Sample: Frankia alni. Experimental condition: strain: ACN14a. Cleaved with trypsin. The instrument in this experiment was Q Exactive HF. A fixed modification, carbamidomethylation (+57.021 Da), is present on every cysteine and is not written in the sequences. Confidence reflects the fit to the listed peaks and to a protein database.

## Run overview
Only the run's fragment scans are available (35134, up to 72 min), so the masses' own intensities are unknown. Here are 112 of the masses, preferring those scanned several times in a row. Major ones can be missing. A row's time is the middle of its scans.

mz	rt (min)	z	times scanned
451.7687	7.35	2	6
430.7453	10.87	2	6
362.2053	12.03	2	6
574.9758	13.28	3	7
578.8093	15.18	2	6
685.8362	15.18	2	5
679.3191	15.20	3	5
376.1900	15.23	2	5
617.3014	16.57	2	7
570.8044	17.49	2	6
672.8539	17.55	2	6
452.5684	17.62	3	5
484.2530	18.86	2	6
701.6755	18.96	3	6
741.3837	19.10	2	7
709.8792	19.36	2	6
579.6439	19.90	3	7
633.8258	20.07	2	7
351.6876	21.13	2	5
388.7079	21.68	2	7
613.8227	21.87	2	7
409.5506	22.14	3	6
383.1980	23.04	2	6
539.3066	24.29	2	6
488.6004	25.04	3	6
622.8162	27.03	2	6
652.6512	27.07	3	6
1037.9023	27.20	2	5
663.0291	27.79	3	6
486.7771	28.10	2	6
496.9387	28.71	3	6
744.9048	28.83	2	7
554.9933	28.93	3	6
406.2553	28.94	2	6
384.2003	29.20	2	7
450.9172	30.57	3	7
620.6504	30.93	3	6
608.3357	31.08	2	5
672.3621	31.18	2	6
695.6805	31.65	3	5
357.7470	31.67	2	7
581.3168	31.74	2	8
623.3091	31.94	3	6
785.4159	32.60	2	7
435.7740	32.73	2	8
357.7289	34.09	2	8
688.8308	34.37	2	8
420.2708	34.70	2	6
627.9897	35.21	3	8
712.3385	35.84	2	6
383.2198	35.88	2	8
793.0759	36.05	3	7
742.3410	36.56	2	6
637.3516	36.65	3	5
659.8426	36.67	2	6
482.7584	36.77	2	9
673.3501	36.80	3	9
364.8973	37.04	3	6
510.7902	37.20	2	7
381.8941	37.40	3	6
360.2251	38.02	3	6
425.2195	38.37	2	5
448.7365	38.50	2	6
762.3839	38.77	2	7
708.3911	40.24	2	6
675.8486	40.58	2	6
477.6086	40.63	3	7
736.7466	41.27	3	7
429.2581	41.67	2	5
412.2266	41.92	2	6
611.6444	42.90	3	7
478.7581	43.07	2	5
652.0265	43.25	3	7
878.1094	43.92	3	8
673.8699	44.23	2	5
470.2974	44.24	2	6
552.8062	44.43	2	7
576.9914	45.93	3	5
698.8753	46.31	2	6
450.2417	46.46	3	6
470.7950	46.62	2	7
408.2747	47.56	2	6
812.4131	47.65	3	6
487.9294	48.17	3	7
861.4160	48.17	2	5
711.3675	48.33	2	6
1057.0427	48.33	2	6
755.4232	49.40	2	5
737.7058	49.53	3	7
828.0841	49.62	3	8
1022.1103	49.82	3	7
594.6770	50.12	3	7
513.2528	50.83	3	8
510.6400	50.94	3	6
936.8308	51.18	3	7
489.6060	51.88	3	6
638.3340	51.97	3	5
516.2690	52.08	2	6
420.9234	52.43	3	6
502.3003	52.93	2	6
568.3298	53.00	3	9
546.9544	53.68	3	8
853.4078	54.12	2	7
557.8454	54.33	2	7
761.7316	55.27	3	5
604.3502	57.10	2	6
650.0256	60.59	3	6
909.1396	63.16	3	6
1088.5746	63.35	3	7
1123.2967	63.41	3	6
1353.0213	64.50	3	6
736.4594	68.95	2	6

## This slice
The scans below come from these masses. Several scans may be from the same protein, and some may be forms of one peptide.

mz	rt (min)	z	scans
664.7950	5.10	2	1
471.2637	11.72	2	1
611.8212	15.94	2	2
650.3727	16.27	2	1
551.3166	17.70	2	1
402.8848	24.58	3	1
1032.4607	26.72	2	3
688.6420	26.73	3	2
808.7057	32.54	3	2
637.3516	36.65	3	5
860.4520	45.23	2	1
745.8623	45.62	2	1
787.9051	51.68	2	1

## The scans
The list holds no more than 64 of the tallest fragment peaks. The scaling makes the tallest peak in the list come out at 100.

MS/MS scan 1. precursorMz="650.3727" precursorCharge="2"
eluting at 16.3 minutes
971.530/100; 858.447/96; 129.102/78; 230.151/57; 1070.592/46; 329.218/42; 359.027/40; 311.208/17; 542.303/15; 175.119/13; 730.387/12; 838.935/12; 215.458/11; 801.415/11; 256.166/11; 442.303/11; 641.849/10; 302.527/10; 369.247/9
Hits:
1. TKVLGASTPAQAR (confidence 0.99)
Annotation:
- 175.119: y1
- 230.151: b2
- 311.208: b3-H2O
- 329.218: b3
- 442.303: b4
- 542.303: y5
- 641.849: parent-NH3(2+)
- 730.387: y7
- 801.415: y8
- 858.447: y9
- 971.530: y10
- 1070.592: y11

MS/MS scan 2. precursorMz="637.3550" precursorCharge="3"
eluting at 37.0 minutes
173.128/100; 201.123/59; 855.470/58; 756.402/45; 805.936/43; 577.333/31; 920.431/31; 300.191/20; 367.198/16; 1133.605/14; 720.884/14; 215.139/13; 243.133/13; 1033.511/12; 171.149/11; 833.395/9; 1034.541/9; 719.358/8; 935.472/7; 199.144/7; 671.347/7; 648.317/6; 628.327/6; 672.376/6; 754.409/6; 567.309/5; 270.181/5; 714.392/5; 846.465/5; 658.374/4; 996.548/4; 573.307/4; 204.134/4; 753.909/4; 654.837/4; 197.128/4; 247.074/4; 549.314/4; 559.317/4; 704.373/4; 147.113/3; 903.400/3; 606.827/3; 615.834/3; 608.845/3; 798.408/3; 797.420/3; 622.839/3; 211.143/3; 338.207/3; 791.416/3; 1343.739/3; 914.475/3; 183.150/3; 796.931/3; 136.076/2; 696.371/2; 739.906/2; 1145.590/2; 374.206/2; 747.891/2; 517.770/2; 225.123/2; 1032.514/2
Hits:
1. TVVVAVEDRVQHPLYGK (confidence 0.99)
Annotation:
- 136.076: imm. Y
- 147.113: y1
- 171.149: int. VV-CO
- 173.128: a2
- 183.150: int. PL-CO
- 199.144: int. VV
- 201.123: b2
- 204.134: y2
- 211.143: int. PL
- 270.181: int. VVA
- 300.191: b3
- 367.198: y3
- 374.206: int. PLY
- 549.314: y9(2+)
- 577.333: y5
- 606.827: y10(2+)
- 671.347: y11(2+)
- 714.392: y6
- 720.884: y12(2+)
- 747.891: y13-NH3(2+)
- 756.402: y13(2+)
- 796.931: y14-H2O(2+)
- 797.420: y14-NH3(2+)
- 805.936: y14(2+)
- 846.465: y15-H2O(2+)
- 855.470: y15(2+)

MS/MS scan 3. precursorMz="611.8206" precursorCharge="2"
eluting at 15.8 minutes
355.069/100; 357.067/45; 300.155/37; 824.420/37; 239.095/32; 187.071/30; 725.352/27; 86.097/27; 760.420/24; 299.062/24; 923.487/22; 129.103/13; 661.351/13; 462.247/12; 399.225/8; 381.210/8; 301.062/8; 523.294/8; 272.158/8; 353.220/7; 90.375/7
Hits:
1. EGLVVSDKM(+15.99)TK (confidence 0.99)
Annotation:
- 86.097: imm. L/I
- 129.103: y1-H2O
- 187.071: b2
- 272.158: a3
- 300.155: b3
- 381.210: b4-H2O
- 399.225: b4
- 462.247: y8(2+)
- 523.294: y4
- 661.351: y6-CH4SO
- 725.352: y6
- 760.420: y7-CH4SO
- 824.420: y7
- 923.487: y8

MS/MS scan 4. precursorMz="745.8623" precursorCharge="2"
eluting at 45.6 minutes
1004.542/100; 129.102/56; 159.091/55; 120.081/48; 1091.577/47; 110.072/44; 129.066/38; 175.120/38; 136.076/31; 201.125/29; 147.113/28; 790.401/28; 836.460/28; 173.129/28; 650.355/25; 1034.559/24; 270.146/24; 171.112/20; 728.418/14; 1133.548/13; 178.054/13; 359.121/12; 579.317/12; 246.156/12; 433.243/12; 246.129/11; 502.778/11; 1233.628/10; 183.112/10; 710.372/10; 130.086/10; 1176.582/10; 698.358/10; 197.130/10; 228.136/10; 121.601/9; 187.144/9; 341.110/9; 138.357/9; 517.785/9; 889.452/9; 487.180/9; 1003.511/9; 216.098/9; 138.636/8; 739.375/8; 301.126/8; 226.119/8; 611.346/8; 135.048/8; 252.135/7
Hits:
1. GAEGGDPASVAFDAVK (confidence 0.99)
Annotation:
- 120.081: imm. F
- 129.066: b2
- 129.102: y1-H2O
- 130.086: y1-NH3
- 147.113: y1
- 359.121: int. EGGD
- 487.180: b6
- 502.778: y10(2+)
- 579.317: y5
- 650.355: y6
- 836.460: y8
- 1004.542: y10
- 1176.582: y12
- 1233.628: y13

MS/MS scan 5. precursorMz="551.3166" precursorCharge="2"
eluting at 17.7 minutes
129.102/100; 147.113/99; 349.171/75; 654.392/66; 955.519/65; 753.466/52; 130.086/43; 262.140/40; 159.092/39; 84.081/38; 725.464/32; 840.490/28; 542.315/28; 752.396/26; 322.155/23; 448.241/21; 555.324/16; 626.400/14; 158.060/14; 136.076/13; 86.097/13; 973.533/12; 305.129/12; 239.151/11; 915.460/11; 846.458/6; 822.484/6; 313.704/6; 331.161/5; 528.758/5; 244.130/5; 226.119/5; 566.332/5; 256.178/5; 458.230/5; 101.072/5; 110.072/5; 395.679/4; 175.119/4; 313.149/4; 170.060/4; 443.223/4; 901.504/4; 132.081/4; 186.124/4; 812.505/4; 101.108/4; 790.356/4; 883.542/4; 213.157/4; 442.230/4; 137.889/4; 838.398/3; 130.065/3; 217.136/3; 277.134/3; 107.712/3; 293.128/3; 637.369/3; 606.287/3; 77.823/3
Hits:
1. VREGLVVSDK (confidence 0.99)
Annotation:
- 84.081: imm. K-NH3
- 86.097: imm. L/I
- 101.108: imm. K
- 129.102: y1-H2O
- 130.086: y1-NH3
- 147.113: y1
- 213.157: int. LV
- 239.151: b2-NH3
- 244.130: y2-H2O
- 256.178: b2
- 262.140: y2
- 331.161: y3-H2O
- 349.171: y3
- 448.241: y4
- 542.315: parent-H2O(2+)
- 555.324: b5
- 626.400: a6
- 637.369: b6-NH3
- 654.392: b6
- 725.464: a7
- 753.466: b7
- 822.484: b8-H2O
- 840.490: b8
- 846.458: y8
- 955.519: b9

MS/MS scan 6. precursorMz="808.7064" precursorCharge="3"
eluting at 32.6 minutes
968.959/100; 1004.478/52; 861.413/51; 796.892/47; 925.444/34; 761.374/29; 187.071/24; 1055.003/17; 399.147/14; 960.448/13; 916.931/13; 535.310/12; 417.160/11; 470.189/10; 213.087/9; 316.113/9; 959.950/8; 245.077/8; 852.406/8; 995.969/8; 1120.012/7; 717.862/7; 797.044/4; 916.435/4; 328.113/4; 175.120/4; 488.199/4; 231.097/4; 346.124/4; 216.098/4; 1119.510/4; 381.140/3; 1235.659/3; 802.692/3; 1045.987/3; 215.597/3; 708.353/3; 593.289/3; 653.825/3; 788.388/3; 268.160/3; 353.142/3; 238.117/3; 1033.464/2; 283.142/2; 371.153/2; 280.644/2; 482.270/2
Hits:
1. ADETASQEASQNTEAAVADRGFR (confidence 0.99)
Annotation:
- 175.120: y1
- 187.071: b2
- 213.087: int. ET-H2O
- 216.098: int. SQ
- 231.097: int. ET
- 245.077: int. DE
- 268.160: y4(2+)
- 316.113: b3
- 328.113: int. DET-H2O
- 346.124: int. DET
- 399.147: b4-H2O
- 417.160: b4
- 470.189: b5-H2O
- 488.199: b5
- 535.310: y4
- 653.825: y12(2+)
- 717.862: y13(2+)
- 761.374: y14(2+)
- 796.892: y15(2+)
- 852.406: y16-H2O(2+)
- 861.413: y16(2+)
- 916.435: y17-H2O(2+)
- 916.931: y17-NH3(2+)
- 925.444: y17(2+)
- 959.950: y18-H2O(2+)
- 960.448: y18-NH3(2+)
- 968.959: y18(2+)
- 995.969: y19-NH3(2+)
- 1004.478: y19(2+)
- 1045.987: y20-H2O(2+)
- 1055.003: y20(2+)

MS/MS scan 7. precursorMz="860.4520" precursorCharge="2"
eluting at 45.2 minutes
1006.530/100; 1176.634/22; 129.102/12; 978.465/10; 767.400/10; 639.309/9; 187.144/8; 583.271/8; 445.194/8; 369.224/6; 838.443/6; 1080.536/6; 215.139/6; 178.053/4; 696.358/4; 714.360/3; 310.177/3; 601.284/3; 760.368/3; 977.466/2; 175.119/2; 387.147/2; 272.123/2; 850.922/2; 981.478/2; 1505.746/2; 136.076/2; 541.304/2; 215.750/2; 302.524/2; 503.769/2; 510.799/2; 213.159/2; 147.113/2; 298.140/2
Hits:
1. TIDDVGLPAAPETAPPR (confidence 0.99)
Annotation:
- 175.119: y1
- 187.144: a2
- 215.139: b2
- 272.123: int. DVG
- 298.140: int. APE
- 369.224: y3
- 445.194: b4
- 503.769: y10(2+)
- 541.304: y5
- 583.271: b6-H2O
- 601.284: b6
- 696.358: b7-H2O
- 714.360: b7
- 767.400: y7
- 838.443: y8
- 1006.530: y10
- 1176.634: y12
- 1505.746: y15

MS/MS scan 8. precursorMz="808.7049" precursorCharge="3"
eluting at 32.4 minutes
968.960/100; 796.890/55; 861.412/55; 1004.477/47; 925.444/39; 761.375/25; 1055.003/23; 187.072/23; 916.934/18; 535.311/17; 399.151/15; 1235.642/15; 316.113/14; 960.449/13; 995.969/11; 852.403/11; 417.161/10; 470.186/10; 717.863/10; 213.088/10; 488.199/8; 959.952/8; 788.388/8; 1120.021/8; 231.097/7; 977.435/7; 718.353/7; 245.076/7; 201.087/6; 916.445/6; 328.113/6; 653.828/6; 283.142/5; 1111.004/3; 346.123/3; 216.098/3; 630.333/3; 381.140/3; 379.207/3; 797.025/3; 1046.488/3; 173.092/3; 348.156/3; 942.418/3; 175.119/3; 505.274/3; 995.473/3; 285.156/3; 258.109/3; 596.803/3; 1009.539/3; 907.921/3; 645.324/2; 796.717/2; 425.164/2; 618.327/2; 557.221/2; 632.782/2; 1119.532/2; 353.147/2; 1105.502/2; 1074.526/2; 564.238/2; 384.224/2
Same precursor as scan 6 and at about the same time. Recurring here: that scan's y13(2+), y14(2+), y15(2+), y16(2+), y17(2+), y18(2+), y19(2+) and y20(2+).
Hits:
1. ADETASQEASQNTEAAVADRGFR (confidence 0.99)
Annotation:
- 173.092: int. TA
- 175.119: y1
- 187.072: b2
- 201.087: int. EA
- 213.088: int. ET-H2O
- 216.098: int. SQ
- 231.097: int. ET
- 245.076: int. DE
- 258.109: int. QE
- 316.113: b3
- 328.113: int. DET-H2O
- 346.123: int. DET
- 379.207: y3
- 399.151: b4-H2O
- 417.161: b4
- 470.186: b5-H2O
- 488.199: b5
- 535.311: y4
- 557.221: b6-H2O
- 596.803: y11(2+)
- 653.828: y12(2+)
- 717.863: y13(2+)
- 761.375: y14(2+)
- 796.890: y15(2+)
- 852.403: y16-H2O(2+)
- 861.412: y16(2+)
- 916.445: y17-H2O(2+)
- 916.934: y17-NH3(2+)
- 925.444: y17(2+)
- 959.952: y18-H2O(2+)
- 960.449: y18-NH3(2+)
- 968.960: y18(2+)
- 995.473: y19-H2O(2+)
- 995.969: y19-NH3(2+)
- 1004.477: y19(2+)
- 1046.488: y20-NH3(2+)
- 1055.003: y20(2+)
- 1074.526: y10-NH3
- 1111.004: y21-NH3(2+)
- 1119.532: y21(2+)

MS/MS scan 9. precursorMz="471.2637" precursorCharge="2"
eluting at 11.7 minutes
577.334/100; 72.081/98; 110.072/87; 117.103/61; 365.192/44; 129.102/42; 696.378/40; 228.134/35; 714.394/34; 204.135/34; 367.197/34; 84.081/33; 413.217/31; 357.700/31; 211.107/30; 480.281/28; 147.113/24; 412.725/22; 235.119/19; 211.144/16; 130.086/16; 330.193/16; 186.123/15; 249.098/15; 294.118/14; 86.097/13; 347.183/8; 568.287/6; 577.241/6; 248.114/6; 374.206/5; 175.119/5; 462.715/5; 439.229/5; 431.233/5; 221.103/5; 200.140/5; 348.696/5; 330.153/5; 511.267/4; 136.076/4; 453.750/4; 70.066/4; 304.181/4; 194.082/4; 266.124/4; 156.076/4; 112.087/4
Relative to scan 2, the neutral mass is about 968.53 Da lighter. Recurring here: scan 2's y1, y2, y3, y5 and y6.
Hits:
1. VQHPLYGK (confidence 0.99)
Annotation:
- 70.066: imm. P
- 72.081: imm. V
- 84.081: imm. K-NH3
- 86.097: imm. L/I
- 110.072: imm. H
- 129.102: y1-H2O
- 130.086: y1-NH3
- 136.076: imm. Y
- 147.113: y1
- 186.123: y2-H2O
- 200.140: a2
- 204.135: y2
- 211.107: b2-NH3
- 211.144: int. PL
- 228.134: b2
- 235.119: int. HP
- 266.124: int. QH
- 347.183: b3-H2O
- 357.700: y6(2+)
- 365.192: b3
- 367.197: y3
- 374.206: int. PLY
- 413.217: y7-NH3(2+)
- 480.281: y4
- 511.267: int. HPLY
- 577.334: y5
- 714.394: y6

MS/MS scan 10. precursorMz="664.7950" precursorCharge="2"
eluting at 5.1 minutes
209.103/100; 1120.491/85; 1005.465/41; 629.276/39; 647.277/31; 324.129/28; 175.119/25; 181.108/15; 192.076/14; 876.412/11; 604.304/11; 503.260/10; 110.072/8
Hits:
1. AHDENGTTGVGDR (confidence 0.99)
Annotation:
- 110.072: imm. H
- 175.119: y1
- 181.108: a2
- 209.103: b2
- 324.129: b3
- 503.260: y5
- 604.304: y6
- 629.276: y12(2+)
- 876.412: y9
- 1005.465: y10
- 1120.491: y11

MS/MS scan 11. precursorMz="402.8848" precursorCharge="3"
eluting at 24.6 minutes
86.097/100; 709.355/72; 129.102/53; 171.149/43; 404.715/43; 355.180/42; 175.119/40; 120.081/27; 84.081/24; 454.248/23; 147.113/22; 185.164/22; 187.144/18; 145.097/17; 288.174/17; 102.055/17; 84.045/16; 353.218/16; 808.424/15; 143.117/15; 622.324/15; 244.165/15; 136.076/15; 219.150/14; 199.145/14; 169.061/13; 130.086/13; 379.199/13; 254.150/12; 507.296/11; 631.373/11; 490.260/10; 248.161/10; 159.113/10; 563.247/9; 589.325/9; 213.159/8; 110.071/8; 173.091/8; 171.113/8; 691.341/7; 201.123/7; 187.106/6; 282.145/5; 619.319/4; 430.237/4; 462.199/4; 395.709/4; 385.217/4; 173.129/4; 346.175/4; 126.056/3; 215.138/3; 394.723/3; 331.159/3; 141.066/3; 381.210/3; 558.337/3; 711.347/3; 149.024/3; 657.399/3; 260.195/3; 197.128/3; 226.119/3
Against scan 3, this peptide measures about 15.99 Da lighter. Moved by the same mass, divided by the ion's charge: scan 3's y4 to 507.296, y6 to 709.355, y7 to 808.424, y8(2+) to 454.248.
Hits:
1. EGLVVSDKMTK (confidence 0.99)
Annotation:
- 84.045: imm. E-H2O
- 84.081: imm. K-NH3
- 86.097: imm. L/I
- 102.055: a1
- 129.102: y1-H2O
- 130.086: y1-NH3
- 143.117: int. GL-CO
- 147.113: y1
- 159.113: int. VS-CO
- 169.061: b2-H2O
- 171.113: int. GL
- 171.149: int. VV-CO
- 185.164: int. LV-CO
- 187.106: int. VS
- 199.145: int. VV
- 213.159: int. LV
- 248.161: y2
- 254.150: y4(2+)
- 282.145: b3-H2O
- 331.159: int. SDK
- 346.175: y6-H2O(2+)
- 355.180: y6(2+)
- 379.199: y3
- 381.210: b4-H2O
- 395.709: y7-H2O(2+)
- 404.715: y7(2+)
- 454.248: y8(2+)
- 462.199: int. SDKM
- 507.296: y4
- 622.324: y5
- 691.341: y6-H2O
- 709.355: y6
- 808.424: y7

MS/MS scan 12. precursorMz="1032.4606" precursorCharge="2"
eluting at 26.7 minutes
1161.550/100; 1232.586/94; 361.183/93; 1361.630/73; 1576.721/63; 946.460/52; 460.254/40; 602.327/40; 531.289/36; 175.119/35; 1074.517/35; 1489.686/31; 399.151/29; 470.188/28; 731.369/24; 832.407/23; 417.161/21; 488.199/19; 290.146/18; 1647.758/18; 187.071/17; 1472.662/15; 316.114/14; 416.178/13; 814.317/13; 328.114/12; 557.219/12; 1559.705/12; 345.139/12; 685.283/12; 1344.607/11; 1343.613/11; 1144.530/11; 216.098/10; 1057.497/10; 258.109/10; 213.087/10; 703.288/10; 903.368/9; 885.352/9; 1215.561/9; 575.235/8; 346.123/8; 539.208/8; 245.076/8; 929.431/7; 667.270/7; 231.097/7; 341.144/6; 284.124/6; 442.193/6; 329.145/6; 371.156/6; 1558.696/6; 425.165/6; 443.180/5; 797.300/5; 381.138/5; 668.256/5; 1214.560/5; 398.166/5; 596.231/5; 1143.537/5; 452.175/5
Relative to scan 8, this peptide measures about 360.19 Da lighter. The peaks in common include that scan's b2, b3, b4, b5 and y1.
Hits:
1. ADETASQEASQNTEAAVADR (confidence 0.99)
Annotation:
- 175.119: y1
- 187.071: b2
- 213.087: int. ET-H2O
- 216.098: int. SQ
- 231.097: int. ET
- 245.076: int. DE
- 258.109: int. QE
- 290.146: y2
- 316.114: b3
- 328.114: int. DET-H2O
- 329.145: int. QEA
- 345.139: int. SQE
- 346.123: int. DET
- 361.183: y3
- 399.151: b4-H2O
- 416.178: int. ASQE
- 417.161: b4
- 460.254: y4
- 470.188: b5-H2O
- 488.199: b5
- 531.289: y5
- 557.219: b6-H2O
- 575.235: b6
- 602.327: y6
- 685.283: b7-H2O
- 703.288: b7
- 731.369: y7
- 814.317: b8-H2O
- 885.352: b9-H2O
- 903.368: b9
- 929.431: y9-NH3
- 946.460: y9
- 1057.497: y10-NH3
- 1074.517: y10
- 1143.537: y11-H2O
- 1144.530: y11-NH3
- 1161.550: y11
- 1215.561: y12-NH3
- 1232.586: y12
- 1343.613: y13-H2O
- 1344.607: y13-NH3
- 1361.630: y13
- 1472.662: y14-NH3
- 1489.686: y14
- 1559.705: y15-NH3
- 1576.721: y15
- 1647.758: y16

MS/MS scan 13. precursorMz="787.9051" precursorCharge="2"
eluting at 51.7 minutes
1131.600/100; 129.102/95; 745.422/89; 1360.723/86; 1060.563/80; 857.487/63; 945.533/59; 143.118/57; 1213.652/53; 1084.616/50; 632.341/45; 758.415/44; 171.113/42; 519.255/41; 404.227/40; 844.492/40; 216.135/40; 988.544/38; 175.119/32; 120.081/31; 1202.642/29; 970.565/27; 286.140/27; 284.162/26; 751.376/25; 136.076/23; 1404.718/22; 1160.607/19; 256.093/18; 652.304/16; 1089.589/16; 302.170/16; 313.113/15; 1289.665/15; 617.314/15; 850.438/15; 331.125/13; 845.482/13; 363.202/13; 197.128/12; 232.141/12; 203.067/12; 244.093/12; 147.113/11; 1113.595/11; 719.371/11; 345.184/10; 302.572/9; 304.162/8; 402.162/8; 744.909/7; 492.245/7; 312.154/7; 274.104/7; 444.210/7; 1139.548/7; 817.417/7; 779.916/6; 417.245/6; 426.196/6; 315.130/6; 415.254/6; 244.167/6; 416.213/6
Hits:
1. GIDSAADTVLIDTAGR (confidence 0.99)
Annotation:
- 143.118: a2
- 171.113: b2
- 175.119: y1
- 203.067: int. DS
- 232.141: y2
- 256.093: int. DSA-H2O
- 274.104: int. DSA
- 286.140: b3
- 404.227: y4
- 416.213: a5
- 426.196: b5-H2O
- 444.210: b5
- 519.255: y5
- 632.341: y6
- 745.422: y7
- 844.492: y8
- 945.533: y9
- 1060.563: y10
- 1113.595: y11-H2O
- 1131.600: y11
- 1202.642: y12
- 1289.665: y13
- 1404.718: y14

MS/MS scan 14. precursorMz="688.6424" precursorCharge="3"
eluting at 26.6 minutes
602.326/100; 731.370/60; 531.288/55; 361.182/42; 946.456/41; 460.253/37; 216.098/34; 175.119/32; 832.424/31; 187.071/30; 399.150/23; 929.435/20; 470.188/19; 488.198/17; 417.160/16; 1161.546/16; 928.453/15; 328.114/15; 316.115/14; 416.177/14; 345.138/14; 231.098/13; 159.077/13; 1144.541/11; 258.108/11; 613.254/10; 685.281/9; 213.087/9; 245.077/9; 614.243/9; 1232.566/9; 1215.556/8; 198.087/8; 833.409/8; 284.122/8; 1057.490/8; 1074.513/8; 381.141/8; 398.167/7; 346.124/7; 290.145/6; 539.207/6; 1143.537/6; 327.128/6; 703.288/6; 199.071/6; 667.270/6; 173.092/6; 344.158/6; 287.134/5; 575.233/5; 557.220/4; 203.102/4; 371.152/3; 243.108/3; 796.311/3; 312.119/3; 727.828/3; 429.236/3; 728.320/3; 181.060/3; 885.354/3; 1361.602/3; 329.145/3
The same neutral mass as scan 12, in a different charge state and at about the same time. Shared peaks include that scan's y3, y4, y5, y6, y7, y9, y10 and y11.
Hits:
1. ADETASQEASQNTEAAVADR (confidence 0.99)
Annotation:
- 159.077: a2
- 173.092: int. TA
- 175.119: y1
- 187.071: b2
- 198.087: int. SQ-H2O
- 203.102: int. ET-CO
- 213.087: int. ET-H2O
- 216.098: int. SQ
- 231.098: int. ET
- 243.108: int. QN
- 245.077: int. DE
- 258.108: int. QE
- 287.134: int. ASQ
- 290.145: y2
- 316.115: b3
- 327.128: int. SQE-H2O
- 328.114: int. DET-H2O
- 329.145: int. QEA
- 344.158: y3-NH3
- 345.138: int. SQE
- 346.124: int. DET
- 361.182: y3
- 399.150: b4-H2O
- 416.177: int. ASQE
- 417.160: b4
- 460.253: y4
- 470.188: b5-H2O
- 488.198: b5
- 531.288: y5
- 557.220: b6-H2O
- 575.233: b6
- 602.326: y6
- 685.281: b7-H2O
- 703.288: b7
- 731.370: y7
- 832.424: y8
- 885.354: b9-H2O
- 928.453: y9-H2O
- 929.435: y9-NH3
- 946.456: y9
- 1057.490: y10-NH3
- 1074.513: y10
- 1143.537: y11-H2O
- 1161.546: y11
- 1215.556: y12-NH3

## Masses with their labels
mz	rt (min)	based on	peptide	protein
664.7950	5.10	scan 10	AHDENGTTGVGDR	rpsQ
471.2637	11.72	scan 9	VQHPLYGK	rpsQ
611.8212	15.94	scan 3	EGLVVSDKM(+15.99)TK	rpsQ
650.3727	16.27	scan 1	TKVLGASTPAQAR	ftsY
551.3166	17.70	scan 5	VREGLVVSDK	rpsQ
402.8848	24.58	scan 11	EGLVVSDKMTK	rpsQ
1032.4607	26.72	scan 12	ADETASQEASQNTEAAVADR	rpsQ
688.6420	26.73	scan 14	ADETASQEASQNTEAAVADR	rpsQ
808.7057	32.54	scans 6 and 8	ADETASQEASQNTEAAVADRGFR	rpsQ
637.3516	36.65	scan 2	TVVVAVEDRVQHPLYGK	rpsQ
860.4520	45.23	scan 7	TIDDVGLPAAPETAPPR	ftsY
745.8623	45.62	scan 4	GAEGGDPASVAFDAVK	ftsY
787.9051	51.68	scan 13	GIDSAADTVLIDTAGR	ftsY

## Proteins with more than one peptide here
- Scans 1, 4, 7 and 13: 4 peptides of Signal recognition particle receptor FtsY (ftsY, Q0RDN9). These scans cover residues 62-78, 181-193, 281-296 and 298-313 of its 422 residues.
- Scans 2, 3, 5, 6, 8, 9, 10, 11, 12 and 14: 7 peptides of Small ribosomal subunit protein uS17 (rpsQ, Q0RRR2). These scans cover residues 5-27, 29-58 and 68-80 of its 105 residues.